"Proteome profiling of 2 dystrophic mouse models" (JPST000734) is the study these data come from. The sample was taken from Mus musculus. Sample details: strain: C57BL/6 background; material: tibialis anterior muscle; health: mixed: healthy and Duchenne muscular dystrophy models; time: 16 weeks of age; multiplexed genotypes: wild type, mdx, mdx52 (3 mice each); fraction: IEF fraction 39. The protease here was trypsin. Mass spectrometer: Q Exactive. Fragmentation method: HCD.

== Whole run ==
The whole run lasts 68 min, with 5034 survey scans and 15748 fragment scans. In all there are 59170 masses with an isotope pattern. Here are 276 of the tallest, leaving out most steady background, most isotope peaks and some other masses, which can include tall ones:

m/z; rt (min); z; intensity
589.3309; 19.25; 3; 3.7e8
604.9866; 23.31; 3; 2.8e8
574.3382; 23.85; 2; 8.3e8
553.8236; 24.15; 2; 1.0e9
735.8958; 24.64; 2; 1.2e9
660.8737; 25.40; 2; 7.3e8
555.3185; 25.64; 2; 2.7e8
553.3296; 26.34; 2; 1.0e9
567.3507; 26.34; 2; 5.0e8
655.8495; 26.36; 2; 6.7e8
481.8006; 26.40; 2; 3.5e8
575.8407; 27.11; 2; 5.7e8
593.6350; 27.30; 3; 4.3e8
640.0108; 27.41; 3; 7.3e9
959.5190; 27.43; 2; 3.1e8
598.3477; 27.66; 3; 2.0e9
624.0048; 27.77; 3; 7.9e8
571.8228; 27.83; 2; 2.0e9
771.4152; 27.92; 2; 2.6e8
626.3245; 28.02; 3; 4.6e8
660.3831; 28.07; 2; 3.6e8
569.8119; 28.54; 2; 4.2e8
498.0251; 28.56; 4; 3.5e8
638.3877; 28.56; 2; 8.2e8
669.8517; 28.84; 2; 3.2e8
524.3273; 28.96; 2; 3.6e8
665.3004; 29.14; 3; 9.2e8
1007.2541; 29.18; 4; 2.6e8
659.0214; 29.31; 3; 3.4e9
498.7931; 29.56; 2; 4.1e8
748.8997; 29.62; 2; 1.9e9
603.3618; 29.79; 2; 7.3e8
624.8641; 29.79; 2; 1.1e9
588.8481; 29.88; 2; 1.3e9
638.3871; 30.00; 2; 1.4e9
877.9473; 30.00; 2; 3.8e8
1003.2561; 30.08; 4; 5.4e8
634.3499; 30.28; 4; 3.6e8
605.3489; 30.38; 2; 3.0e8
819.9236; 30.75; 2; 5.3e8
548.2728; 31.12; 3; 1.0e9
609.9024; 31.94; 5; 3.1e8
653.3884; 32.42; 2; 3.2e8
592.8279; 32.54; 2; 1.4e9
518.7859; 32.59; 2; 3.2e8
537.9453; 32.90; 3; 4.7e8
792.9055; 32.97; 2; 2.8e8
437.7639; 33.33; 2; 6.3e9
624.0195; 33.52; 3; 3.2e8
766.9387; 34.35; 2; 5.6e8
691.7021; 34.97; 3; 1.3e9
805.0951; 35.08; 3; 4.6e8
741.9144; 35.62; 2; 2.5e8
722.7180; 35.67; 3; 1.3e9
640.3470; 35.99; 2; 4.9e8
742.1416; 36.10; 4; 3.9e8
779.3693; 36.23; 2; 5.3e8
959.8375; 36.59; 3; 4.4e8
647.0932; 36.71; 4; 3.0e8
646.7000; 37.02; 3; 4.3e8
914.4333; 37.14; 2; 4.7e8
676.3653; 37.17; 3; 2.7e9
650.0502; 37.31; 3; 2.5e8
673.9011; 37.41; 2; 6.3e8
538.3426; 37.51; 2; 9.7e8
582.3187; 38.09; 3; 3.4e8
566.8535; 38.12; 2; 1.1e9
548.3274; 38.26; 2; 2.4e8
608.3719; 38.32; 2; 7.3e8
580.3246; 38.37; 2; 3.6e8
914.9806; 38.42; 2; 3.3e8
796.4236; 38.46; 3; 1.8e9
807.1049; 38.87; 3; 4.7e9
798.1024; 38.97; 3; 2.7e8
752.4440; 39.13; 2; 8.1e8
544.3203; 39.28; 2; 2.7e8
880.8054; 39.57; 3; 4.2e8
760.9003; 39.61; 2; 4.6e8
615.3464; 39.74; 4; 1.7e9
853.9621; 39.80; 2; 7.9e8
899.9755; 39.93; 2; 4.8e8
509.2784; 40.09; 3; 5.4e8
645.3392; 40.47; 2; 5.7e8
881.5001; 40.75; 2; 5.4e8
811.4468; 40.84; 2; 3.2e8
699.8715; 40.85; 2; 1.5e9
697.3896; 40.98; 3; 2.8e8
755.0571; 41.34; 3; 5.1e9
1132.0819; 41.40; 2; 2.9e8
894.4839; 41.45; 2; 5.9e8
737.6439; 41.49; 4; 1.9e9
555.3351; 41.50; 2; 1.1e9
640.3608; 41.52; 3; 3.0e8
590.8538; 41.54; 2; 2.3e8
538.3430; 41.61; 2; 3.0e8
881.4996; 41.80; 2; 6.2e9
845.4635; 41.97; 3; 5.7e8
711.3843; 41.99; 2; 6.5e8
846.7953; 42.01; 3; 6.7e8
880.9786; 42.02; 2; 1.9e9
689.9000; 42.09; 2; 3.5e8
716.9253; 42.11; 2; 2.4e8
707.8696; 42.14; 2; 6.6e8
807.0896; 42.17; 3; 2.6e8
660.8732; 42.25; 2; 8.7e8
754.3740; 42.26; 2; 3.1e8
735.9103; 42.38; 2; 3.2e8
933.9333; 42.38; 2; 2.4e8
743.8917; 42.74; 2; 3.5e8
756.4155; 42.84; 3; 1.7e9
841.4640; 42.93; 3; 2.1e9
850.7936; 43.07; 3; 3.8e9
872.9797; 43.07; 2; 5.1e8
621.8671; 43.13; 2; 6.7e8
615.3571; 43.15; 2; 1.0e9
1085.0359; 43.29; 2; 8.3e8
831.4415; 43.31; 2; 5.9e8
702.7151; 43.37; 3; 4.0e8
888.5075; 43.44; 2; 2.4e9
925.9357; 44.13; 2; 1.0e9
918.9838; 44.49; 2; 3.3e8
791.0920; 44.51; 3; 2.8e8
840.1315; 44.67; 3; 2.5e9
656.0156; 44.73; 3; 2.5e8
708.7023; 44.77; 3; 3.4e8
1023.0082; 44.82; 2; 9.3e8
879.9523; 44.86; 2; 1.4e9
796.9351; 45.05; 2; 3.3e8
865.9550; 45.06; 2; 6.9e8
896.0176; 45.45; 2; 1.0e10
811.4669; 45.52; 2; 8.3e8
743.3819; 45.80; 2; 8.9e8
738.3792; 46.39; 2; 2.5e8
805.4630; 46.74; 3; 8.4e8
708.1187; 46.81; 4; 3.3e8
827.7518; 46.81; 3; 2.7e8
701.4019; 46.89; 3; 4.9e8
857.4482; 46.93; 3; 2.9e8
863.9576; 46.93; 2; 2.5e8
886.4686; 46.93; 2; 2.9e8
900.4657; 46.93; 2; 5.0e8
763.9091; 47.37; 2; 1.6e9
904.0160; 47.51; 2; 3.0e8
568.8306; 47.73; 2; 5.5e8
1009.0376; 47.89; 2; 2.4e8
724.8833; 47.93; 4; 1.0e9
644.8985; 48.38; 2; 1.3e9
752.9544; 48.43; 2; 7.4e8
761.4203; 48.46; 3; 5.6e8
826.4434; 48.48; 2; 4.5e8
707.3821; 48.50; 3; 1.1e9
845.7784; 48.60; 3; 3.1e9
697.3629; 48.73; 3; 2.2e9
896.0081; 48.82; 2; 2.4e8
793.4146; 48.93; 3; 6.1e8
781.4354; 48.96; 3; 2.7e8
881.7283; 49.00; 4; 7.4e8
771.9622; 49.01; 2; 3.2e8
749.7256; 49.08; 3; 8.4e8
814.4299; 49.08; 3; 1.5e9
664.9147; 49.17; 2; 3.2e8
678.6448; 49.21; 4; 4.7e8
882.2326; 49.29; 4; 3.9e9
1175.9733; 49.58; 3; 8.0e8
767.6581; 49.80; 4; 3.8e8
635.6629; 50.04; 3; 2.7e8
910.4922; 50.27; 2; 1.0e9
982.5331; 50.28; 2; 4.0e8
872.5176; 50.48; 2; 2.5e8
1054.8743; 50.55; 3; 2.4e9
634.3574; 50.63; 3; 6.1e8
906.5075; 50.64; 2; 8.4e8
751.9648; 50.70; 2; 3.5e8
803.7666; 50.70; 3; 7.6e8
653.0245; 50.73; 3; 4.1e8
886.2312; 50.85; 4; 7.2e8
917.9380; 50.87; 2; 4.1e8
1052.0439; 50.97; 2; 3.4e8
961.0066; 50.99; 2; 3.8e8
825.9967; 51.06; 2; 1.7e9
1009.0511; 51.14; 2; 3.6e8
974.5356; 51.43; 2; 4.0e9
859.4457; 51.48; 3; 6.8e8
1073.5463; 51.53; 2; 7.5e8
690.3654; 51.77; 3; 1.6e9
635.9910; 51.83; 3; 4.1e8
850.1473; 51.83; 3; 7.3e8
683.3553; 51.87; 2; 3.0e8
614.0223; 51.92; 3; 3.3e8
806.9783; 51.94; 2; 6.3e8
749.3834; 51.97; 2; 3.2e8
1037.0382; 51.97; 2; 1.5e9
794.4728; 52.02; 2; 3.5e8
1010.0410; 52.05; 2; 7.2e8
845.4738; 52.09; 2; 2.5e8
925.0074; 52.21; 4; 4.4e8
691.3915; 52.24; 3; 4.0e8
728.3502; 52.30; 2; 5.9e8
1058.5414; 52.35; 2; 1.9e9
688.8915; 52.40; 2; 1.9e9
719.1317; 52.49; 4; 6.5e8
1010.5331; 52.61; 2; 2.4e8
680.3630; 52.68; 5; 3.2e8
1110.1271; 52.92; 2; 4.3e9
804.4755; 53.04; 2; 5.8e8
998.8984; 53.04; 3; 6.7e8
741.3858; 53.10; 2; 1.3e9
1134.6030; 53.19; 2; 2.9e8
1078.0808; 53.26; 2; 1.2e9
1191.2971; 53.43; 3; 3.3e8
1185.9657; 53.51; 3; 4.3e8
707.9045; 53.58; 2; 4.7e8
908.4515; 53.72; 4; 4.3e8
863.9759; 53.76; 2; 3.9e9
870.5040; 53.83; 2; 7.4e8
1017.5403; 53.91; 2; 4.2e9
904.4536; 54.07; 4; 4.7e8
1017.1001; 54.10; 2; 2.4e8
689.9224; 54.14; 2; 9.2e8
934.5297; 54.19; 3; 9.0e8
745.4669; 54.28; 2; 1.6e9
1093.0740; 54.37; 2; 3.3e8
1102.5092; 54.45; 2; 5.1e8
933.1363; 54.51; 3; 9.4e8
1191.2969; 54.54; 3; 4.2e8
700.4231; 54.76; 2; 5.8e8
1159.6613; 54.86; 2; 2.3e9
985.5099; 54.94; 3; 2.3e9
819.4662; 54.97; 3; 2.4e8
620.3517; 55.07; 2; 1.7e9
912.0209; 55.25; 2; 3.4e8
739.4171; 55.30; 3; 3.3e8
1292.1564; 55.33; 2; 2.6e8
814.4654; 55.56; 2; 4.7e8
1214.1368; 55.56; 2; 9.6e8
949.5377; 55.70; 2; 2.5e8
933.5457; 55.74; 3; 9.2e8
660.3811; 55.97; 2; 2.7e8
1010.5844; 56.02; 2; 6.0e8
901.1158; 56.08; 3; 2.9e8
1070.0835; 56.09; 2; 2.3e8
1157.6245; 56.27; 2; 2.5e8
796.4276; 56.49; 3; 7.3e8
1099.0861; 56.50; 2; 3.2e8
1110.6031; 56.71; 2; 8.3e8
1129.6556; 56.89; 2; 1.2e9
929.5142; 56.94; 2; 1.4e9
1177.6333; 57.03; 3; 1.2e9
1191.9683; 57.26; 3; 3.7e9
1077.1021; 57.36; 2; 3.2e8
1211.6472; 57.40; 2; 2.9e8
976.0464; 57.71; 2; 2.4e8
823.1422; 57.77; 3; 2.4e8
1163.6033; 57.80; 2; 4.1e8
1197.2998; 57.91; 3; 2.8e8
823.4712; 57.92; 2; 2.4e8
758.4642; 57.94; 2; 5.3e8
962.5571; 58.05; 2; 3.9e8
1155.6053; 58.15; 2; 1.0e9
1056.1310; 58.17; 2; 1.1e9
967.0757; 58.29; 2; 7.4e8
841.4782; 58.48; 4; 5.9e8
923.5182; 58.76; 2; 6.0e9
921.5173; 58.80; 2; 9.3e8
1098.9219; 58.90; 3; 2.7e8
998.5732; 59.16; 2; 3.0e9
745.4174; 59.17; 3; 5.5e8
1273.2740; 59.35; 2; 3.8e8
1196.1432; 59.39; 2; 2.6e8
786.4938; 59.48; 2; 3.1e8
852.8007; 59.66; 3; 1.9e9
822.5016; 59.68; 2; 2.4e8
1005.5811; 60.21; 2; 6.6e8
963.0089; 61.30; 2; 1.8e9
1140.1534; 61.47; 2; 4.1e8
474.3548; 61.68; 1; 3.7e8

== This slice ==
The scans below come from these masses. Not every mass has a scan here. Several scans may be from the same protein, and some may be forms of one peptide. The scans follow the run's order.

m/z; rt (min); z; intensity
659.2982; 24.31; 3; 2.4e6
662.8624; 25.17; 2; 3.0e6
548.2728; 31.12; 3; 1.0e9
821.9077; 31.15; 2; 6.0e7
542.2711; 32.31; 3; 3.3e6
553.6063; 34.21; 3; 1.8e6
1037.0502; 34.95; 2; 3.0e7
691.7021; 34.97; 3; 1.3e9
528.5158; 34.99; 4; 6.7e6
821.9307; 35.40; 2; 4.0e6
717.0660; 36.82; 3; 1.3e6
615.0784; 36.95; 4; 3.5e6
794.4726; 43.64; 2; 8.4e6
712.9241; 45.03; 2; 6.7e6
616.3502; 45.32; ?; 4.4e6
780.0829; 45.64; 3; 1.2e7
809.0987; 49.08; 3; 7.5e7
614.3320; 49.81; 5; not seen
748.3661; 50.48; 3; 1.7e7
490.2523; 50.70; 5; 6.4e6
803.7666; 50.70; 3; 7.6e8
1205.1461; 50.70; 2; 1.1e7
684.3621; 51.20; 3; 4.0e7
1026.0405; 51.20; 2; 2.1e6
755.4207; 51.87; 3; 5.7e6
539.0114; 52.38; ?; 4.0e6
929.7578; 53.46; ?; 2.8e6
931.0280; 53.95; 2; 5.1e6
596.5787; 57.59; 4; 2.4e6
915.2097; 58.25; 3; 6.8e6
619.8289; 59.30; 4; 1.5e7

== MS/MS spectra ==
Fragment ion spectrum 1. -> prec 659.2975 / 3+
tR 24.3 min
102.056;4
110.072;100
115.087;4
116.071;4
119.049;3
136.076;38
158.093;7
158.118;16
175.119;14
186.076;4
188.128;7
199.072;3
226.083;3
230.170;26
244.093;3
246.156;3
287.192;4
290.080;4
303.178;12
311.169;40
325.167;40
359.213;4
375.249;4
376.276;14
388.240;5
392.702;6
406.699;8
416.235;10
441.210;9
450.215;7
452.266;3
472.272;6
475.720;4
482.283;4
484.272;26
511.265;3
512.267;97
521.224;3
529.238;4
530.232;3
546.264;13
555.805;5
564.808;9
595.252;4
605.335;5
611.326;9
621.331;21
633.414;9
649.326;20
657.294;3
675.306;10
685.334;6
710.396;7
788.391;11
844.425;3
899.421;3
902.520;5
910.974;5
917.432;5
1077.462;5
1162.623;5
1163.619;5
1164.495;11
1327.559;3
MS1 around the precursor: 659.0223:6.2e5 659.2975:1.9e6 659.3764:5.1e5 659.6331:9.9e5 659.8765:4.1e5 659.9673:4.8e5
Best candidate: [+229.1629]-GD[-18.0106]AGHYSC[+57.0215]EIENEAGR
Reliability: 85%
From: Titin (Ttn, A2ASS6)
Identified fragments: imm H at 110.072, b4 at 512.267, b5++ at 325.167, imm Y at 136.076, a4 at 484.272, tag ion at 230.170, a5 at 621.331, b5 at 649.326, y1 at 175.119, y5 at 546.264, y3 at 303.178, y10 at 1164.495, y7 at 788.391, y6 at 675.306, b7-H2O++ at 441.210, b6++ at 406.699, b7++ at 450.215, y1-NH3 at 158.093, y8 at 917.432, y9 at 1077.462, internal C[+57.0215]E at 290.080, imm E at 102.056, b1 at 287.192, y5-NH3 at 529.238, internal EN at 244.093, internal D[-18.0106]AG at 226.083, b7 at 899.421, b8-H2O++ at 521.224, b8++ at 530.232, y6-H2O at 657.294, y11 at 1327.559

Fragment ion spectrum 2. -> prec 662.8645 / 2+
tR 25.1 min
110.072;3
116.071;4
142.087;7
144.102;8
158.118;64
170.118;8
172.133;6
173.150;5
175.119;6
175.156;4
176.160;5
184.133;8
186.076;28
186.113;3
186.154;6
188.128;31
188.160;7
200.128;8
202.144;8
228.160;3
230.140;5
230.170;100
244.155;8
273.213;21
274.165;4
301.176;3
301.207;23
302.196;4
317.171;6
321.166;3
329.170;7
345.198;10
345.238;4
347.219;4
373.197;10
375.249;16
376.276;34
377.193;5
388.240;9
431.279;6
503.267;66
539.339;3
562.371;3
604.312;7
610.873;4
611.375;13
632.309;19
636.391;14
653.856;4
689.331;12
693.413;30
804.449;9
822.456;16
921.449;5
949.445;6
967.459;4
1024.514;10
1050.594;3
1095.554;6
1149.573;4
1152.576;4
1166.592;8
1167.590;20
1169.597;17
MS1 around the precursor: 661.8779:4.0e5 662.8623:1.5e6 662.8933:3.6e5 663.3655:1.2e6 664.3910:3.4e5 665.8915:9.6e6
Best candidate: [+229.1629]-ASDEGPYK[+229.1629]
Reliability: 99%
From: Titin (Ttn, A2ASS6)
Identified fragments: tag ion at 230.170, b3 at 503.267, y1 at 376.276, y4 at 693.413, b1 at 301.207, a1 at 273.213, b4 at 632.309, y5 at 822.456, y3 at 636.391, b5 at 689.331, y7 at 1024.514, y5-H2O at 804.449, b2 at 388.240, a4 at 604.312, b7 at 949.445, a7 at 921.449, p-H2O++ at 653.856, y2 at 539.339

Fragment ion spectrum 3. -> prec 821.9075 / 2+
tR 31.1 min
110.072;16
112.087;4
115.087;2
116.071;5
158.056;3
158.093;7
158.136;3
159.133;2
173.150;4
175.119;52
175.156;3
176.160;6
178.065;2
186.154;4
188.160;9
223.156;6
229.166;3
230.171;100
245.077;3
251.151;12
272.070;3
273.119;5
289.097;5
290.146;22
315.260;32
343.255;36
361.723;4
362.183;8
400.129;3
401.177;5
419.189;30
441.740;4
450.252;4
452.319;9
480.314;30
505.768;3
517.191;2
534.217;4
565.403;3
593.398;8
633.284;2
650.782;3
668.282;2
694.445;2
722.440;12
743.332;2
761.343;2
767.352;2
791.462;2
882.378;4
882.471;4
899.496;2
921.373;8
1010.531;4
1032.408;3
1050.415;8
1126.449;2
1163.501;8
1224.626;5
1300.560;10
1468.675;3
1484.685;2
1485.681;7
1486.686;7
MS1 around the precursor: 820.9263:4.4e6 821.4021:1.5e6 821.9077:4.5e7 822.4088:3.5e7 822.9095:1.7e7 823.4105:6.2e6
Best candidate: [+229.1629]-IHLEC[+57.0215]QVDEDR
Reliability: 99%
From: Titin (Ttn, A2ASS6)
Identified fragments: tag ion at 230.171, y1 at 175.119, b1 at 343.255, a1 at 315.260, y3 at 419.189, b2 at 480.314, y2 at 290.146, imm H at 110.072, internal HL at 251.151, b4 at 722.440, y10 at 1300.560, a2 at 452.319, y7 at 921.373, y8 at 1050.415, b3 at 593.398, y9 at 1163.501, y1-NH3 at 158.093, internal HL-CO at 223.156, y2-NH3 at 273.119, b8 at 1224.626, internal C[+57.0215]Q at 289.097, y3-H2O at 401.177, b5 at 882.471, b5++ at 441.740, y4 at 534.217, imm R-NH3 at 112.087, b6 at 1010.531, y8-H2O at 1032.408, y10++ at 650.782, a3 at 565.403, internal DE at 245.077, b6++ at 505.768, y4-NH3 at 517.191, y5 at 633.284, y6-H2O at 743.332, a4 at 694.445, y6 at 761.343

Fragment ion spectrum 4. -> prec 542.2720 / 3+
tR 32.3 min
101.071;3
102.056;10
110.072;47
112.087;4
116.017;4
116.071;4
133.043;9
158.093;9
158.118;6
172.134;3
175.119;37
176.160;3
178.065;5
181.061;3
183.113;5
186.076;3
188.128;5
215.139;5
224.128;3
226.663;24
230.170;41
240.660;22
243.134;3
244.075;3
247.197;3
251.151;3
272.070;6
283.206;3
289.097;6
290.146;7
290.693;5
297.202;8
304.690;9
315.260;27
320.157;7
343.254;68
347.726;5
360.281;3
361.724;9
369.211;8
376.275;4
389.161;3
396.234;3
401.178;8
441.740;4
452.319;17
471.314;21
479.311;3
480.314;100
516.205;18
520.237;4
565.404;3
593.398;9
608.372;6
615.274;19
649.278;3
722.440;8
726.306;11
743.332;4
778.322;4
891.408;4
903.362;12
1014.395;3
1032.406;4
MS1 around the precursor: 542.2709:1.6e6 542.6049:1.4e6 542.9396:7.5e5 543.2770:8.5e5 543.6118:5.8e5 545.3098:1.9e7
Relative to scan 3, the neutral mass is about 18.01 Da lighter. Recurring here: scan 3's b1, b2, b3, b4, b5++, y1 and y2. Moved by the same mass: that scan's y4 to 516.205, y5 to 615.274, y6 to 743.332, y7 to 903.362, y8 to 1032.406.
Best candidate: [+229.1629]-IHLEC[+57.0215]QVD[-18.0106]EDR
Reliability: 55%
Also possible: [+229.1629]-IHLEC[+57.0215]QVDE[-18.0106]DR, probability 25%; [+229.1629]-IHLEC[+57.0215]QVDED[-18.0106]R, probability 10%
From: Titin (Ttn, A2ASS6)
Identified fragments for the leading candidate: b2 at 480.314, b1 at 343.254, imm H at 110.072, tag ion at 230.170, y1 at 175.119, a1 at 315.260, b2++ at 240.660, y5 at 615.274, y4 at 516.205, a2 at 452.319, y7 at 903.362, y6-NH3 at 726.306, imm E at 102.056, b4++ at 361.724, b3 at 593.398, imm C(cam) at 133.043, y1-NH3 at 158.093, b3++ at 297.202, b4 at 722.440, y3-H2O at 401.178, y2 at 290.146, internal C[+57.0215]Q at 289.097, internal LE-CO at 215.139, imm R-NH3 at 112.087, y6 at 743.332, b5++ at 441.740, y8 at 1032.406, internal LE at 243.134, y8-H2O at 1014.395, internal HL at 251.151, a3 at 565.404, imm Q at 101.071

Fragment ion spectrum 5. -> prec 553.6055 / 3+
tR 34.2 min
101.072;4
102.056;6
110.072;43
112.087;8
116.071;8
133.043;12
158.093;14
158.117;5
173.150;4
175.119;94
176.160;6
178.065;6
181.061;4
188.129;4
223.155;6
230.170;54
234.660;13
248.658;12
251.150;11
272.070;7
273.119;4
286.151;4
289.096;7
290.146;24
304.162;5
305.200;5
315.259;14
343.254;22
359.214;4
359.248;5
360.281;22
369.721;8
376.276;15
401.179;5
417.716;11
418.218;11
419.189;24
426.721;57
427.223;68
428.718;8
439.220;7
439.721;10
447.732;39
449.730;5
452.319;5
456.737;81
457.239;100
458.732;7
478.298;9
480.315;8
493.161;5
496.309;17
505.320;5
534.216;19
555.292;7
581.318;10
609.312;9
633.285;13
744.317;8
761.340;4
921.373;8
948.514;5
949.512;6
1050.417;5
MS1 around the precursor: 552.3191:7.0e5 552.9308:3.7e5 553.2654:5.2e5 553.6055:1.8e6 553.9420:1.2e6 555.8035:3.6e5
Compared with scan 3, the neutral mass is about 15.99 Da heavier. Recurring here: that scan's y1, y2, y3, y4, y5, y6, y7 and y8. Shifted by that mass: scan 3's b2 to 496.309.
Best candidate: [+229.1629]-IH[+15.9949]LEC[+57.0215]QVDEDR
Reliability: 75%
From: Titin (Ttn, A2ASS6), if the peptide is right
Identified fragments: y1 at 175.119, tag ion at 230.170, imm H at 110.072, y3 at 419.189, y2 at 290.146, b1 at 343.254, y4 at 534.216, b2 at 496.309, a1 at 315.259, y1-NH3 at 158.093, y5 at 633.285, b2++ at 248.658, imm C(cam) at 133.043, b2-H2O at 478.298, y7 at 921.373, y6-NH3 at 744.317, b4++ at 369.721, imm R-NH3 at 112.087, imm E at 102.056, y3-H2O at 401.179, b3++ at 305.200, y8 at 1050.417, y6 at 761.340, y2-NH3 at 273.119, imm Q at 101.072

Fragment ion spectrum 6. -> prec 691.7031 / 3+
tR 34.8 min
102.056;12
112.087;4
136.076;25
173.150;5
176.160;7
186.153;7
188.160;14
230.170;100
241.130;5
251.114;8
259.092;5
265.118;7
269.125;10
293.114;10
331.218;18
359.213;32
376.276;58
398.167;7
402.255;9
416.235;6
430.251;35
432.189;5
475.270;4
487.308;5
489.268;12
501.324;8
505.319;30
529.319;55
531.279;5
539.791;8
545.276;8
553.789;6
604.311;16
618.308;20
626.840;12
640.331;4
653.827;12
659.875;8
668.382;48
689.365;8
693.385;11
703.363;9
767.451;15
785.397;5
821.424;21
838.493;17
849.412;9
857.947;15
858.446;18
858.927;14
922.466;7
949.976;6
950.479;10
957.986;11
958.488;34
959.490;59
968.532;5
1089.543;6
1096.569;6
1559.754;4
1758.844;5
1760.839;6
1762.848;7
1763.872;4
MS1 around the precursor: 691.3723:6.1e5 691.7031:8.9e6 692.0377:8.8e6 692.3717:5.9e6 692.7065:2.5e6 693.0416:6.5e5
Best candidate: [+229.1629]-EAVYEREEAVYEK[+229.1629]
Reliability: 99%
From: Titin (Ttn, A2ASS6)
Identified fragments: tag ion at 230.170, y1 at 376.276, b3 at 529.319, y3 at 668.382, b2 at 430.251, b1 at 359.213, y2 at 505.319, imm Y at 136.076, b5 at 821.424, b8++ at 618.308, y12++ iso1 at 858.446, a1 at 331.218, y5 at 838.493, y12++ at 857.947, y4 at 767.451, b9++ at 653.827, y8++ at 626.840, imm E at 102.056, b6++ at 489.268, internal YE at 293.114, b12++ at 849.412, a2 at 402.255, b10++ at 703.363, b7-NH3++ at 545.276, a3 at 501.324, y7-H2O++ at 539.791, internal YE-CO at 265.118, b7-NH3 at 1089.543, b7++ at 553.789, y7 at 1096.569, y2-H2O at 487.308, internal EE at 259.092, imm R-NH3 at 112.087

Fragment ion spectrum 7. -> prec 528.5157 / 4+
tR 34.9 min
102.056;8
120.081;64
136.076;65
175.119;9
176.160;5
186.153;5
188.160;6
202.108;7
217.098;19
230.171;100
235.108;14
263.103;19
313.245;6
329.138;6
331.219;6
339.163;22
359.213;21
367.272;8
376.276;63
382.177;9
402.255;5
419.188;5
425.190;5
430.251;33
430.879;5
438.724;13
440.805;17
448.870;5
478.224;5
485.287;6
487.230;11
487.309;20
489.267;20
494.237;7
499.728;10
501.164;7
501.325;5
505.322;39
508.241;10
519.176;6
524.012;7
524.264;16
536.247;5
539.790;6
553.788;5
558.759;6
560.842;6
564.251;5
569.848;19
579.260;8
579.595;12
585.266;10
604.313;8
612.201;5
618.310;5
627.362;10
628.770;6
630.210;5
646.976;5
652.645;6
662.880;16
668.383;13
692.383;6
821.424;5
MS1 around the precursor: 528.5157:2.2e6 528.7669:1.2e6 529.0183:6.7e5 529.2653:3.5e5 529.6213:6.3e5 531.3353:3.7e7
Best candidate: not identified

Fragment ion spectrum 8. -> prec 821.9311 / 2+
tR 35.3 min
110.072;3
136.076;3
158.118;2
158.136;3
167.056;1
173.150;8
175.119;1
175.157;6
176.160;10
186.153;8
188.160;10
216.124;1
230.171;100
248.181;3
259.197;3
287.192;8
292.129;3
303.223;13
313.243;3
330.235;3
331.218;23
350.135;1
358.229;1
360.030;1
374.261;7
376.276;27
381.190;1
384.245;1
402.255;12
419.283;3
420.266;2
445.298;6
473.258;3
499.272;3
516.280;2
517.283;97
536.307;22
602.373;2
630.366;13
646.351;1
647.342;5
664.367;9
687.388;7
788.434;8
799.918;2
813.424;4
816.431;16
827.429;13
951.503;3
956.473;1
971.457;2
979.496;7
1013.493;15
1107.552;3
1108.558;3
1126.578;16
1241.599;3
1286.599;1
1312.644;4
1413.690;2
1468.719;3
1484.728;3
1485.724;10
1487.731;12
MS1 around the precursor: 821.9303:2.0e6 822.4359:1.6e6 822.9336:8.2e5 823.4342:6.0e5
Best candidate: [+229.1629]-TADIGEYQC[+57.0215]K[+229.1629]
Reliability: 99%
From: Titin (Ttn, A2ASS6)
Identified fragments: tag ion at 230.171, b3 at 517.283, y1 at 376.276, b1 at 331.218, y2 at 536.307, b6 at 816.431, y7 at 1126.578, y6 at 1013.493, a1 at 303.223, y4 at 827.429, b4 at 630.366, b2 at 402.255, y3 at 664.367, a6 at 788.434, a2 at 374.261, b7 at 979.496, b5 at 687.388, y3-NH3 at 647.342, y9 at 1312.644, p-NH3++ at 813.424, y7-H2O at 1108.558, a7 at 951.503, b8 at 1107.552, imm Y at 136.076, y8 at 1241.599, b3-H2O at 499.272, internal YQ at 292.129, a4 at 602.373, internal GEY at 350.135, y3-H2O at 646.351, b2-H2O at 384.245, y5 at 956.473

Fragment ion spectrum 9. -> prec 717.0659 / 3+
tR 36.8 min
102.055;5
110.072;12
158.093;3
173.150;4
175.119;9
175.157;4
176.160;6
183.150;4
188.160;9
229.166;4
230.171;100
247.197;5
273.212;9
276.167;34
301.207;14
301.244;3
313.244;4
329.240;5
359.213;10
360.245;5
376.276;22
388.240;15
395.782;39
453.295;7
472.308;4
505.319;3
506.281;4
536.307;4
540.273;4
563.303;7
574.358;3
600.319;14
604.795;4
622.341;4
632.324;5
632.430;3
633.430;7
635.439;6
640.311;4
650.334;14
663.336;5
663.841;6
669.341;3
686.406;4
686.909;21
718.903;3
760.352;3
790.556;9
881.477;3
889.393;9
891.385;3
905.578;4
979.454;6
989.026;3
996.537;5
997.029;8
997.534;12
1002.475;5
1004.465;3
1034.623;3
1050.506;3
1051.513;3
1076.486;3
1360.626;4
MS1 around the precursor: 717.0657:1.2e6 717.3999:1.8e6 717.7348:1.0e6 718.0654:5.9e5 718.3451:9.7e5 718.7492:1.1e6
Best candidate: [+229.1629]-ASPDC[+57.0215]EIIEDGK[+229.1629]K[+229.1629]
Reliability: 99%
From: Titin (Ttn, A2ASS6)
Identified fragments: tag ion at 230.171, y3++ at 395.782, y1 at 376.276, y8-NH3++ at 686.909, b2 at 388.240, b4 at 600.319, b1 at 301.207, b6 at 889.393, y3 at 790.556, a1 at 273.212, y4++ at 453.295, a2 at 360.245, imm E at 102.055, b7 at 1002.475, y4 at 905.578, y5 at 1034.623, y11++ at 881.477, y6++ at 574.358, b5 at 760.352

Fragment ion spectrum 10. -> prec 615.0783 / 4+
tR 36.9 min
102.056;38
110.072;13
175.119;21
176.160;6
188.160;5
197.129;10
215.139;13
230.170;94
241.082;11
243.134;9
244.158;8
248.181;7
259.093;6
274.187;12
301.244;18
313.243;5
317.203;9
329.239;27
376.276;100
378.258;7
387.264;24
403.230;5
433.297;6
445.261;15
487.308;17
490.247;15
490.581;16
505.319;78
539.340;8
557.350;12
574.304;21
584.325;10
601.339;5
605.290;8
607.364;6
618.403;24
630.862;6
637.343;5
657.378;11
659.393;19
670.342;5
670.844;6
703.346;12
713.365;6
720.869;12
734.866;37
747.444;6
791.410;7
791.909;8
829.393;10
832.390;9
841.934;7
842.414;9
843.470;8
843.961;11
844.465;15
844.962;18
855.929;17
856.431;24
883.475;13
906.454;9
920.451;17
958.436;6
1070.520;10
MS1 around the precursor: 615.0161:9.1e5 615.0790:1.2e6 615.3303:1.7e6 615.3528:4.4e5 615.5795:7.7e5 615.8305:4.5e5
Best candidate: [+229.1629]-SQEEETHRLEIEELEK[+229.1629]
Reliability: 99%
From: Titin (Ttn, A2ASS6)
Identified fragments: y1 at 376.276, tag ion at 230.170, y2 at 505.319, imm E at 102.056, b10++ at 734.866, b12++ iso1 at 856.431, y3 at 618.403, b3 at 574.304, b12++ at 855.929, y2-H2O at 487.308, b13++ at 920.451, b10+++ iso1 at 490.581, b10+++ at 490.247, b2 at 445.261, imm H at 110.072, internal LE-CO at 215.139, b4 at 703.346, internal EE-H2O at 241.082, b5 at 832.390, internal LE at 243.134, b1 at 317.203, b8-NH3++ at 605.290, y2-H2O++ at 244.158, b11++ iso1 at 791.909, b11++ at 791.410, y4 at 747.444, internal EE at 259.093, b9++ iso1 at 670.844, b9++ at 670.342

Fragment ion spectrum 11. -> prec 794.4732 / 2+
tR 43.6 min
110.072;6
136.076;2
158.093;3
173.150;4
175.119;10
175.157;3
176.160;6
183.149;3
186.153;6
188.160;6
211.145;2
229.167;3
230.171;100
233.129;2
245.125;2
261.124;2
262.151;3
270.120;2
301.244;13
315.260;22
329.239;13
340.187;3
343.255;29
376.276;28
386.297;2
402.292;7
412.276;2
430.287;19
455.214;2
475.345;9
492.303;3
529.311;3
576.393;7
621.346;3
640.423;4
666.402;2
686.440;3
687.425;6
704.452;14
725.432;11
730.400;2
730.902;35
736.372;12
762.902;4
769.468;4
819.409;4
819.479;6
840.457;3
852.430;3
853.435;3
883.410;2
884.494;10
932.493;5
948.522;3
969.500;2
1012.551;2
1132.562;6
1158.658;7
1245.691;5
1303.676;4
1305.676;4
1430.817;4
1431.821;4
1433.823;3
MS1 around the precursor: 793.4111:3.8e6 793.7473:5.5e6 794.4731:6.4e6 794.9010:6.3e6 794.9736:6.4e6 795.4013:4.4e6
Best candidate: [+229.1629]-ISPLEDQTVK[+229.1629]
Reliability: 99%
From: Titin (Ttn, A2ASS6)
Identified fragments: tag ion at 230.171, b1 at 343.255, y1 at 376.276, a1 at 315.260, b2 at 430.287, y4 at 704.452, b6 at 884.494, y2 at 475.345, a2 at 402.292, y8 at 1158.658, y3 at 576.393, y4-NH3 at 687.425, y5 at 819.479, y9 at 1245.691, b4 at 640.423, b5 at 769.468, y4-H2O at 686.440, internal PLE at 340.187, y6 at 948.522, b2-H2O at 412.276, internal PLED at 455.214, b7 at 1012.551

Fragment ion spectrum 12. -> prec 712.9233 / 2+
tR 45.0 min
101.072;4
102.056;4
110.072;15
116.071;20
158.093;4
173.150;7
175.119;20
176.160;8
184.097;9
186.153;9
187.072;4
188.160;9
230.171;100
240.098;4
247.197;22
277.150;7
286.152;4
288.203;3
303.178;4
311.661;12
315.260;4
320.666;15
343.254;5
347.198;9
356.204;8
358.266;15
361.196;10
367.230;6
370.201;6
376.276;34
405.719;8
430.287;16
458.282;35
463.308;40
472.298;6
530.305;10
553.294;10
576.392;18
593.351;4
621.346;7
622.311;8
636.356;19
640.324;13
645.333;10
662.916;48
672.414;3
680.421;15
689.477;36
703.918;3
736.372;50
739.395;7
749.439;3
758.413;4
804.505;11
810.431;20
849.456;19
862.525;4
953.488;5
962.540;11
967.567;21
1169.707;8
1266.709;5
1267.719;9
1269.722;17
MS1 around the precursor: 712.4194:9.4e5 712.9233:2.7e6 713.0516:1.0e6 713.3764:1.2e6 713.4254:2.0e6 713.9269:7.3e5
Best candidate: [+229.1629]-K[+100.0160]YDIISK[+229.1629]
Reliability: 90%
From: Titin (Ttn, A2ASS6)
Identified fragments: tag ion at 230.171, b3 at 736.372, y2 at 463.308, y4 at 689.477, b1 at 458.282, y1 at 376.276, y6 at 967.567, b4 at 849.456, y3 at 576.392, a1 at 430.287, y1-H2O at 358.266, b5 at 962.540, y5 at 804.505, b2 at 621.346, a2 at 593.351, p-H2O++ at 703.918

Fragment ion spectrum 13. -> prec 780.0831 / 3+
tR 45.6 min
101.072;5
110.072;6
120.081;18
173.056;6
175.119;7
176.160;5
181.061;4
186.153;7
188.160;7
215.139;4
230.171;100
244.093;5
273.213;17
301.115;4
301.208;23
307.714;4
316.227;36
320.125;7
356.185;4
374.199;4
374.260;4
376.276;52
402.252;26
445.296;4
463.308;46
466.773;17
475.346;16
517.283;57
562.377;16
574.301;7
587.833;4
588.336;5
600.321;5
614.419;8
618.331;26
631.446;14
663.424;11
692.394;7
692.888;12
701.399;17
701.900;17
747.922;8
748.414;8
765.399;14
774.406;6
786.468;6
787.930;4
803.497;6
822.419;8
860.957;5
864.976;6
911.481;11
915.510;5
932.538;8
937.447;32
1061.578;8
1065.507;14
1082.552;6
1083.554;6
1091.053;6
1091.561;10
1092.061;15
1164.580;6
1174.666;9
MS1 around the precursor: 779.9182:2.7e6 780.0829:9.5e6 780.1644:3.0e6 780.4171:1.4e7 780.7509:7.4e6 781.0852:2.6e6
Best candidate: [+229.1629]-TWTFGDQVLEEGDRVK[+229.1629]
Reliability: 90%
From: Titin (Ttn, A2ASS6)
Identified fragments: tag ion at 230.171, y1 at 376.276, y3++ at 316.227, y5++ at 402.252, imm F at 120.081, y10++ iso1 at 701.900, y6++ at 466.773, y10++ at 701.399, y2 at 475.346, y3 at 631.446, b7 at 1065.507, y10-NH3++ at 692.888, y14++ at 911.481, y8 at 1174.666, y7 at 1061.578, y6 at 932.538, y3-NH3 at 614.419, y10-H2O++ at 692.394, internal FGD at 320.125, y5 at 803.497, internal GD at 173.056, p-NH3+++ at 774.406, y5-NH3 at 786.468, b8 at 1164.580, y13++ at 860.957, imm Q at 101.072, internal DQ at 244.093, y8++ iso1 at 588.336, y6-NH3 at 915.510, y3-NH3++ at 307.714, y8++ at 587.833, internal GDQ at 301.115

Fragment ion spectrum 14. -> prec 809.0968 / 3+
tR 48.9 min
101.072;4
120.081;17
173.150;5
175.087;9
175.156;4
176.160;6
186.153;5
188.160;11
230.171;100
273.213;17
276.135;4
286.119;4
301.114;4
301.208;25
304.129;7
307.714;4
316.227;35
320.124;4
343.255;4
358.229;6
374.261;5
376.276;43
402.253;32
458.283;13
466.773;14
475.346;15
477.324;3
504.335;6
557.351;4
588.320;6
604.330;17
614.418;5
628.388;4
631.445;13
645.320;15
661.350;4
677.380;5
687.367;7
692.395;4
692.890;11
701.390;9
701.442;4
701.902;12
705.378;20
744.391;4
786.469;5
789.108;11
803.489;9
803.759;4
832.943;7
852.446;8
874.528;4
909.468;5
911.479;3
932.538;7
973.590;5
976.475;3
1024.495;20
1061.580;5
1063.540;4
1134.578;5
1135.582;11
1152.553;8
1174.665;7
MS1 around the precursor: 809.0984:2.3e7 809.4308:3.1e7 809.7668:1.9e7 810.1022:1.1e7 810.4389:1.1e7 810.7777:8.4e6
Relative to scan 13, the neutral mass is about 87.04 Da heavier. The peaks in common include scan 13's y3, y3++, y5, y6, y6++, y7, y8 and y14++. Shifted by that mass: scan 13's b7 to 1152.553 (b8 here).
Best candidate: [+229.1629]-ATW[+15.9949]TFGDQVLEEGDRVK[+229.1629]
Reliability: 75%
From: Titin (Ttn, A2ASS6), if the peptide is right
Identified fragments: tag ion at 230.171, y1 at 376.276, y3++ at 316.227, b2 at 402.253, b1 at 301.208, b7 at 1024.495, b4 at 705.378, a1 at 273.213, imm F at 120.081, b3 at 604.330, y2 at 475.346, y6++ at 466.773, y3 at 631.445, y10-NH3++ at 692.890, y5 at 803.489, b5 at 852.446, b8 at 1152.553, internal TW[+15.9949] at 304.129, y8 at 1174.665, y6 at 932.538, b4-H2O at 687.367, y5-NH3 at 786.469, a4 at 677.380, y7 at 1061.580, a2 at 374.261, y3-NH3 at 614.418, b6 at 909.468, internal FGD at 320.124, y3-NH3++ at 307.714, internal GDQ at 301.114, imm Q at 101.072, y10-H2O++ at 692.395, internal TW[+15.9949]-CO at 276.135, internal TW[+15.9949]-H2O at 286.119, y14++ at 911.479

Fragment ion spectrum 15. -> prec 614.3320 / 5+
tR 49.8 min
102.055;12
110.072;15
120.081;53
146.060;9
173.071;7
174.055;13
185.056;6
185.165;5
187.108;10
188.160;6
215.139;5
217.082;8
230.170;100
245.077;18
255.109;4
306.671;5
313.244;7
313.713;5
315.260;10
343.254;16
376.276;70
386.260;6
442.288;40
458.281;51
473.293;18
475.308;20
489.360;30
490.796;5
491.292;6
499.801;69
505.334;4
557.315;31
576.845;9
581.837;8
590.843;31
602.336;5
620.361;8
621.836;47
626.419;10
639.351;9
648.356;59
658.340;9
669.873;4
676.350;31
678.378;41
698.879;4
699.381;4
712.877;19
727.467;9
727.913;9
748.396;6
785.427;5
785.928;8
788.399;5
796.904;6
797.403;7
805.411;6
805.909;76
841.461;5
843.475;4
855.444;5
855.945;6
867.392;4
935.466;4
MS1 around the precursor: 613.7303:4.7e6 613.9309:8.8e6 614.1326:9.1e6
Best candidate: [+229.1629]-DGVLLRDDENLQM[+15.9949]SFVDNVATLK[+229.1629] at M+1
Reliability: 45%
From: Titin (Ttn, A2ASS6), if the peptide is right
Identified fragments: y1 at 376.276, b7++ at 499.801, imm F at 120.081, b9++ at 621.836, b6++ at 442.288, b8++ at 557.315, y2 at 489.360, a3 at 473.293, imm E at 102.055, b5 at 727.467, b7-NH3++ at 491.292, b7-H2O++ at 490.796

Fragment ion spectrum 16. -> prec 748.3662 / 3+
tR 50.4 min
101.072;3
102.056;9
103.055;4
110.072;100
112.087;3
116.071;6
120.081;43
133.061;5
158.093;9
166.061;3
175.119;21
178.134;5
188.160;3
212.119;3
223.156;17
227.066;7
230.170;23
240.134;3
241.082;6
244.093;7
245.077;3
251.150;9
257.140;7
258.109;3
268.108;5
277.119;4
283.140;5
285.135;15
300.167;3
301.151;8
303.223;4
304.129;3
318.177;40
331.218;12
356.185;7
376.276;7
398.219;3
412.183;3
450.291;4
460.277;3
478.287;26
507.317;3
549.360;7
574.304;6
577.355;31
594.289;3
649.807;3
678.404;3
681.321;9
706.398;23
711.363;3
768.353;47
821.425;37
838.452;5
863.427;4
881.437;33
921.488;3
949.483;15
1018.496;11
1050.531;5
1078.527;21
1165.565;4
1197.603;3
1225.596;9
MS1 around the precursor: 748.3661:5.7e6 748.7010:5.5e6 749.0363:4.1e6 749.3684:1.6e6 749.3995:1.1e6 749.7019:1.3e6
Best candidate: [+229.1629]-TFVEDQEFHISSFEE[+14.0157]R
Reliability: 90%
From: Titin (Ttn, A2ASS6)
Identified fragments: imm H at 110.072, y6 at 768.353, imm F at 120.081, y2 at 318.177, b5 at 821.425, y7 at 881.437, b3 at 577.355, b2 at 478.287, b4 at 706.398, tag ion at 230.170, b7 at 1078.527, y1 at 175.119, internal HI-CO at 223.156, b6 at 949.483, internal FH at 285.135, b1 at 331.218, y8 at 1018.496, y1-NH3 at 158.093, b8 at 1225.596, imm E at 102.056, internal HI at 251.150, y5 at 681.321, y2-NH3 at 301.151, internal FH-CO at 257.140, internal ED-H2O at 227.066, a3 at 549.360, internal DQ at 244.093, a7 at 1050.531, internal EF at 277.119, a1 at 303.223, a2 at 450.291, y7-H2O at 863.427, y9 at 1165.565, imm R-NH3 at 112.087, y4 at 594.289, internal FHI at 398.219, imm Q at 101.072, internal ED at 245.077, internal QE at 258.109, a8 at 1197.603, a4 at 678.404, y2-H2O at 300.167, b2-H2O at 460.277, a6 at 921.488

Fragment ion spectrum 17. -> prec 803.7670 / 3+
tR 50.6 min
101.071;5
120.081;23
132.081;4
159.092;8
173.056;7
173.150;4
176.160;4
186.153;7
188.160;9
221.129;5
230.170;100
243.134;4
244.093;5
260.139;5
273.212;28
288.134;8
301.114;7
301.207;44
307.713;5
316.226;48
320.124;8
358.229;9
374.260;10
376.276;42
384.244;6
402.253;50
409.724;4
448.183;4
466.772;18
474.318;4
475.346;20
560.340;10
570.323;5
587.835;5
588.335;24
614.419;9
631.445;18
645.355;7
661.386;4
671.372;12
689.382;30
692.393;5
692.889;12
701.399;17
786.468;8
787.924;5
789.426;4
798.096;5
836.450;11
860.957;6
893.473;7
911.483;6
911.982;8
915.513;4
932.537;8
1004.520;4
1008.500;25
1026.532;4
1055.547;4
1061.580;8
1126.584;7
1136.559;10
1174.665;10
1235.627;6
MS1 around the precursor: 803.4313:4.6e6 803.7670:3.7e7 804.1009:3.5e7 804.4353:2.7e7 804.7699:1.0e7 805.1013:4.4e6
Relative to scan 13, this peptide measures about 71.05 Da heavier. Recurring here: that scan's y6, y6++, y7, y8, y8++, y10++, y13++ and y14++. Shifted by that mass: scan 13's b7 to 1136.559 (b8 here), b8 to 1235.627 (b9 here).
Best candidate: [+229.1629]-ATWTFGDQVLEEGDRVK[+229.1629]
Reliability: 99%
From: Titin (Ttn, A2ASS6)
Identified fragments: tag ion at 230.170, b2 at 402.253, y3++ at 316.226, b1 at 301.207, y1 at 376.276, b4 at 689.382, a1 at 273.212, b7 at 1008.500, b3 at 588.335, imm F at 120.081, y2 at 475.346, y6++ at 466.772, y3 at 631.445, y10++ at 701.399, y10-NH3++ at 692.889, b4-H2O at 671.372, b5 at 836.450, y8 at 1174.665, b8 at 1136.559, a3 at 560.340, a2 at 374.260, y3-NH3 at 614.419, y7 at 1061.580, imm W at 159.092, internal FGD at 320.124, y14++ iso1 at 911.982, internal TW at 288.134, y6 at 932.537, y5-NH3 at 786.468, b6 at 893.473, internal GD at 173.056, internal GDQ at 301.114, y14++ at 911.483, b2-H2O at 384.244, y13++ at 860.957, b9 at 1235.627, y10-H2O++ at 692.393, y3-NH3++ at 307.713, imm Q at 101.071, p-NH3+++ at 798.096, internal TW-CO at 260.139, y8++ at 587.835, internal DQ at 244.093, b3-H2O at 570.323, internal LE at 243.134, y6-NH3 at 915.513, internal FGDQ at 448.183, a4 at 661.386, y15++ at 1004.520

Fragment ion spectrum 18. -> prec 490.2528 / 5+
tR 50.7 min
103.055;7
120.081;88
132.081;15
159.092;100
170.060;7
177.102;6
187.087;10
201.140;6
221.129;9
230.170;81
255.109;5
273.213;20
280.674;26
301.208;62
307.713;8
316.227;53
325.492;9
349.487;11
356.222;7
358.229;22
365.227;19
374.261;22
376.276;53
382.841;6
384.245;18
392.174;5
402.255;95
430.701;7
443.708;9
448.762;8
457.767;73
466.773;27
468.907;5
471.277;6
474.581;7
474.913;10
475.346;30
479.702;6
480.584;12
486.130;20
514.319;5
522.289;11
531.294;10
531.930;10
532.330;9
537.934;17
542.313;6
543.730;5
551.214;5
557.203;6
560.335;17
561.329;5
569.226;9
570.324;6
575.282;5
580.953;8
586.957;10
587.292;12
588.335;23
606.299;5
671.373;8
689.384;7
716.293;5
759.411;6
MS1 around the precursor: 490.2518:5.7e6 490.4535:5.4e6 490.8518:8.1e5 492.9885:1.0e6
Relative to scan 17, the neutral mass is about 37.95 Da heavier. Recurring here: that scan's b1, b2, b3, b4, y1, y2, y3++ and y6++.
Best candidate: [+229.1629]-ATWTFGDQVLEEGDRVK[+229.1629] and a calcium ion in place of two protons (+37.947 Da), position not fixed by the fragments
Reliability: 90%
From: Titin (Ttn, A2ASS6)
Identified fragments: imm W at 159.092, b2 at 402.255, imm F at 120.081, tag ion at 230.170, y6-H2O++ at 457.767, b1 at 301.208, y3++ at 316.227, y1 at 376.276, y2 at 475.346, y6++ at 466.773, b3 at 588.335, a2 at 374.261, internal FGD[+37.9469]Q at 486.130, a1 at 273.213, y4-NH3++ at 365.227, b2-H2O at 384.245, y12+++ at 537.934, a3 at 560.335, y13+++ iso1 at 587.292, y7-H2O++ at 522.289, y13+++ at 586.957, y7++ at 531.294, b4-H2O at 671.373, y3-NH3++ at 307.713, b4 at 689.384, b3-H2O at 570.324

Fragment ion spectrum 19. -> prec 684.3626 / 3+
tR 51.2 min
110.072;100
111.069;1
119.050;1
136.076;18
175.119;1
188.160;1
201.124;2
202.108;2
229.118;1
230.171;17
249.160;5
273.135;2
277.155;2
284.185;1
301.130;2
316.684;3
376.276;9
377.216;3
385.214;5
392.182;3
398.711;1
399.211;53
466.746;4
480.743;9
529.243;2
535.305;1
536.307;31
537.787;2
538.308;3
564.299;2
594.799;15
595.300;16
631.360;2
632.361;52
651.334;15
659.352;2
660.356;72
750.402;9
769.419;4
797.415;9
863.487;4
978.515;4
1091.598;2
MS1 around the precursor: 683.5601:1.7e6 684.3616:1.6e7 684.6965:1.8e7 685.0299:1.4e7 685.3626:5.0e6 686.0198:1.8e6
Best candidate: [+229.1629]-YD[-18.0106]GIHYLDIVDC[+57.0215]K[+229.1629]
Reliability: 85%
From: Titin (Ttn, A2ASS6)
Identified fragments: imm H at 110.072, b4 at 660.356, b5++ at 399.211, a4 at 632.361, y2 at 536.307, imm Y at 136.076, tag ion at 230.171, b8++ iso1 at 595.300, b8++ at 594.799, y3 at 651.334, b6++ at 480.743, y4 at 750.402, b5 at 797.415, y1 at 376.276, internal YL-CO at 249.160, a5 at 769.419, y5 at 863.487, y6 at 978.515, internal YLD at 392.182, internal HYLD at 529.243, internal LD-CO at 201.124, internal YL at 277.155, y7 at 1091.598, internal HY-CO at 273.135, y7-NH3++ at 537.787, internal HY at 301.130, internal LD at 229.118

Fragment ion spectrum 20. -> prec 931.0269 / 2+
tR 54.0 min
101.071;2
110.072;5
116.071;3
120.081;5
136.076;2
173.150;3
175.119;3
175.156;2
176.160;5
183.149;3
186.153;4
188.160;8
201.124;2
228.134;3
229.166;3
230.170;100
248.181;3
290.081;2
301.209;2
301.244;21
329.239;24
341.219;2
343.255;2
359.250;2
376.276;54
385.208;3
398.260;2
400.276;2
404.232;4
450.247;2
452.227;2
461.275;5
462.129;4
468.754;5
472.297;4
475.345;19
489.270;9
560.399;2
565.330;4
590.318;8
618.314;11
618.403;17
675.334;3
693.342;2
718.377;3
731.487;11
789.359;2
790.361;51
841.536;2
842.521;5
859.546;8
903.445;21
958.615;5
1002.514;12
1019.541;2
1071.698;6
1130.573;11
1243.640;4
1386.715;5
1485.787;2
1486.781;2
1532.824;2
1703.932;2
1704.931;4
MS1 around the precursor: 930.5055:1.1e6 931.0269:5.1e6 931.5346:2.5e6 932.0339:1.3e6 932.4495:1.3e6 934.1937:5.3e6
Best candidate: [+229.1629]-VC[+57.0215]EGDIVQLE[+14.0157]VK[+229.1629]
Reliability: 90%
From: Titin (Ttn, A2ASS6)
Identified fragments: tag ion at 230.170, y1 at 376.276, b5 at 790.361, b1 at 329.239, b6 at 903.445, a1 at 301.244, y2 at 475.345, y3 at 618.403, b7 at 1002.514, b3 at 618.314, b8 at 1130.573, y4 at 731.487, b2 at 489.270, y5 at 859.546, a3 at 590.318, y7 at 1071.698, y6 at 958.615, y5-NH3 at 842.521, a2 at 461.275, b10 at 1386.715, internal C[+57.0215]EGD at 462.129, b4 at 675.334, internal VQ at 228.134, internal QLE[+14.0157] at 385.208, imm Q at 101.071, y11 at 1532.824, internal C[+57.0215]E at 290.081, internal IVQ at 341.219, y1-NH3 at 359.250, b11 iso1 at 1486.781, y5-H2O at 841.536, b11 at 1485.787

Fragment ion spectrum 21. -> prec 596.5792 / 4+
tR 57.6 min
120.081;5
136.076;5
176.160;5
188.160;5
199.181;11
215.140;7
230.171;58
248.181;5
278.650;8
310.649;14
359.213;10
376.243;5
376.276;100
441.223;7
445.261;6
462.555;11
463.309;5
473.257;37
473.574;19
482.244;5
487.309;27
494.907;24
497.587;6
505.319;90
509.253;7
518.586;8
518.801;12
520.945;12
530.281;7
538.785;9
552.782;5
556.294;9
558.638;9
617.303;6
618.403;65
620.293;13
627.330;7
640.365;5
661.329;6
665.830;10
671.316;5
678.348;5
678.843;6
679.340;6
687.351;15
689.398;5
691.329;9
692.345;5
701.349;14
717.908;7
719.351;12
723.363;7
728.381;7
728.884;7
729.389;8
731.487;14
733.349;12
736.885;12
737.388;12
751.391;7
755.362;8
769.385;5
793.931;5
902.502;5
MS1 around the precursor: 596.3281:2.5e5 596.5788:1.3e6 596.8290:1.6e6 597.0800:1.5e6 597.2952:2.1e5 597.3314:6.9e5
Best candidate: [+229.1629]-ENM[+15.9949]ATLTVLEPAVIIEK[+229.1629] + a calcium ion in place of two protons (+37.947 Da) (site open)
Reliability: 90%
From: Titin (Ttn, A2ASS6)
Identified fragments: y1 at 376.276, y2 at 505.319, y3 at 618.403, tag ion at 230.171, b2 at 473.257, y2-H2O at 487.309, y4 at 731.487, b3 at 620.293, b1 at 359.213, b3-CH4SO at 556.294, b4 at 691.329, internal TL at 215.140, b4-CH4SO at 627.330, b5-CH4SO at 728.381, a2 at 445.261, y10++ at 689.398

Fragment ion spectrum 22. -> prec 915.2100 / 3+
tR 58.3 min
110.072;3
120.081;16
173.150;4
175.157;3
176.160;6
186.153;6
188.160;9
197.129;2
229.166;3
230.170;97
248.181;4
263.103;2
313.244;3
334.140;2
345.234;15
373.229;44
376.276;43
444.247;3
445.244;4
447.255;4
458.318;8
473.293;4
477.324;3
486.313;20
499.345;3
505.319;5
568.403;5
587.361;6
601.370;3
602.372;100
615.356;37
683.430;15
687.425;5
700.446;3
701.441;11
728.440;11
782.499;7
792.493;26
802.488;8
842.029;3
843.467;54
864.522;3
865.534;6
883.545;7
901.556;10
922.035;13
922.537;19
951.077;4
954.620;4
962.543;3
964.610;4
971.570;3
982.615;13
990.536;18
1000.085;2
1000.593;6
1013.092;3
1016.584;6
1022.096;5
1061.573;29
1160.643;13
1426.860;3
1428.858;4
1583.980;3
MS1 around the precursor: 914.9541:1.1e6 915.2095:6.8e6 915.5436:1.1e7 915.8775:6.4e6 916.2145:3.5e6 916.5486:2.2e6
Best candidate: [+229.1629]-E[+14.0157]IELDFAVPLK[+229.1629]DVTVPEK[+229.1629]
Reliability: 90%
From: Titin (Ttn, A2ASS6)
Identified fragments: y3 at 602.372, tag ion at 230.170, b5 at 843.467, b1 at 373.229, y1 at 376.276, b3 at 615.356, b7 at 1061.573, y10++ at 792.493, b2 at 486.313, b12++ iso1 at 922.537, b6 at 990.536, imm F at 120.081, y4-H2O at 683.430, a1 at 345.234, b8 at 1160.643, b12++ at 922.035, b4 at 728.440, y4 at 701.441, y6 at 901.556, a2 at 458.318, y5 at 802.488, y6-H2O at 883.545, internal PLK[+229.1629]DV at 782.499, y7 at 1016.584, a3 at 587.361, internal PLK[+229.1629] at 568.403, y2 at 505.319, b14++ at 1022.096, y8++ at 687.425, y13++ at 951.077, internal K[+229.1629]D at 473.293, y10 at 1583.980, a6 at 962.543, b13++ at 971.570, b11++ at 864.522, a4 at 700.446, b14-H2O++ at 1013.092, y11++ at 842.029, internal DF at 263.103, y14-NH3++ at 1000.085, internal DFA at 334.140, internal VP at 197.129

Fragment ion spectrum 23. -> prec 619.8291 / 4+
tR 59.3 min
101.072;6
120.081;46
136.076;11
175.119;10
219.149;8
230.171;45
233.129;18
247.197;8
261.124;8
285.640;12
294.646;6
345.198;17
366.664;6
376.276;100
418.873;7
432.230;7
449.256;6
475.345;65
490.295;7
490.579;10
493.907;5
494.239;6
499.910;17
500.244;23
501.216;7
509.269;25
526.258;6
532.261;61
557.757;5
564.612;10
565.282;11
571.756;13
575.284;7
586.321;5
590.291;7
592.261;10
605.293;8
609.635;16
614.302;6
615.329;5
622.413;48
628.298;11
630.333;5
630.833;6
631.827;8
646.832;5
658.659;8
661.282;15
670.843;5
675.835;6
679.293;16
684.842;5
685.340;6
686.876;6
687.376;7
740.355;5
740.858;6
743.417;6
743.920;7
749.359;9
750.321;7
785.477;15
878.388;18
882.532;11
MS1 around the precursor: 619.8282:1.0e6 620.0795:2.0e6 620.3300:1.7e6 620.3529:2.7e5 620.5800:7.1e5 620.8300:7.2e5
Best candidate: [+229.1629]-DSC[+57.0215]SAQILILEPPYFVK[+229.1629] and a calcium ion in place of two protons (+37.947 Da), position not fixed by the fragments
Reliability: 90%
From: Titin (Ttn, A2ASS6)
Identified fragments: y1 at 376.276, y2 at 475.345, y3 at 622.413, imm F at 120.081, tag ion at 230.171, internal PY-CO at 233.129, b6 at 878.388, b1 at 345.198, b4 at 679.293, b4-H2O at 661.282, y4 at 785.477, y5 at 882.532, imm Y at 136.076, y7-NH3++ at 565.282, b3 at 592.261, internal PY at 261.124, y6++ at 490.295, y9++ iso1 at 687.376, y10++ iso1 at 743.920, b2 at 432.230, y9++ at 686.876, imm Q at 101.072, y8++ iso1 at 630.833, y10++ at 743.417, y8++ at 630.333, p-H2O++++ at 615.329

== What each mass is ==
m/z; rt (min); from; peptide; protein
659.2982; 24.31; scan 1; [+229.1629]-GD[-18.0106]AGHYSC[+57.0215]EIENEAGR; Ttn
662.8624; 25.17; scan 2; [+229.1629]-ASDEGPYK[+229.1629]; Ttn
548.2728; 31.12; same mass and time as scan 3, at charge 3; [+229.1629]-IHLEC[+57.0215]QVDEDR; Ttn
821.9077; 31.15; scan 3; [+229.1629]-IHLEC[+57.0215]QVDEDR; Ttn
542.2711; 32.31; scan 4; [+229.1629]-IHLEC[+57.0215]QVD[-18.0106]EDR (site uncertain); Ttn
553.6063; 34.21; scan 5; [+229.1629]-IH[+15.9949]LEC[+57.0215]QVDEDR (uncertain); Ttn, if the peptide is right
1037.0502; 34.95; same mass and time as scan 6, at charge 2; [+229.1629]-EAVYEREEAVYEK[+229.1629]; Ttn
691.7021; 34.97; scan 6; [+229.1629]-EAVYEREEAVYEK[+229.1629]; Ttn
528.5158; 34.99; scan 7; no label; -
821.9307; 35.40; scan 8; [+229.1629]-TADIGEYQC[+57.0215]K[+229.1629]; Ttn
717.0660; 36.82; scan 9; [+229.1629]-ASPDC[+57.0215]EIIEDGK[+229.1629]K[+229.1629]; Ttn
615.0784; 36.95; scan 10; [+229.1629]-SQEEETHRLEIEELEK[+229.1629]; Ttn
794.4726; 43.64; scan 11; [+229.1629]-ISPLEDQTVK[+229.1629]; Ttn
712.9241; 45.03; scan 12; [+229.1629]-K[+100.0160]YDIISK[+229.1629]; Ttn
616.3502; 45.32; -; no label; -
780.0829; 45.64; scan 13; [+229.1629]-TWTFGDQVLEEGDRVK[+229.1629]; Ttn
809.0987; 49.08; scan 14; [+229.1629]-ATW[+15.9949]TFGDQVLEEGDRVK[+229.1629] (uncertain); Ttn, if the peptide is right
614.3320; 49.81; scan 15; [+229.1629]-DGVLLRDDENLQM[+15.9949]SFVDNVATLK[+229.1629] at M+1 (only a guess); Ttn, if the peptide is right
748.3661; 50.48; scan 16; [+229.1629]-TFVEDQEFHISSFEE[+14.0157]R; Ttn
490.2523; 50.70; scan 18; [+229.1629]-ATWTFGDQVLEEGDRVK[+229.1629], carrying a calcium ion in place of two protons (+37.947 Da) at an undetermined site; Ttn
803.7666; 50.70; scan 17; [+229.1629]-ATWTFGDQVLEEGDRVK[+229.1629]; Ttn
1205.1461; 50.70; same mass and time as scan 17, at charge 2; [+229.1629]-ATWTFGDQVLEEGDRVK[+229.1629]; Ttn
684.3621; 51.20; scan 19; [+229.1629]-YD[-18.0106]GIHYLDIVDC[+57.0215]K[+229.1629]; Ttn
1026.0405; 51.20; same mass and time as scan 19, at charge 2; [+229.1629]-YD[-18.0106]GIHYLDIVDC[+57.0215]K[+229.1629]; Ttn
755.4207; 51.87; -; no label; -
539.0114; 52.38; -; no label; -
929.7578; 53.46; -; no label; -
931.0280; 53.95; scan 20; [+229.1629]-VC[+57.0215]EGDIVQLE[+14.0157]VK[+229.1629]; Ttn
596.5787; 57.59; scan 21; [+229.1629]-ENM[+15.9949]ATLTVLEPAVIIEK[+229.1629], carrying a calcium ion in place of two protons (+37.947 Da) at an undetermined site; Ttn
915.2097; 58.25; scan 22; [+229.1629]-E[+14.0157]IELDFAVPLK[+229.1629]DVTVPEK[+229.1629]; Ttn
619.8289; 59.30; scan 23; [+229.1629]-DSC[+57.0215]SAQILILEPPYFVK[+229.1629] with a calcium ion in place of two protons (+37.947 Da) (unlocalised); Ttn

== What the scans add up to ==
- Scans 1, 2, 3, 4, 6, 8, 9, 10, 11, 12, 13, 16, 17, 18, 19, 20, 21, 22 and 23: 17 peptides of Titin (Ttn, A2ASS6). These scans cover residues 1240-1255, 1897-1909, 2373-2384, 2515-2522, 4549-4559, 6581-6597, 6939-6954, 8351-8360, 8837-8853, 9504-9519, 9941-9953, 13272-13289, 13366-13375, 13581-13593, 14207-14213 and 15215-15231 of its 35213 residues. Scans 5, 14 and 15 may belong here too.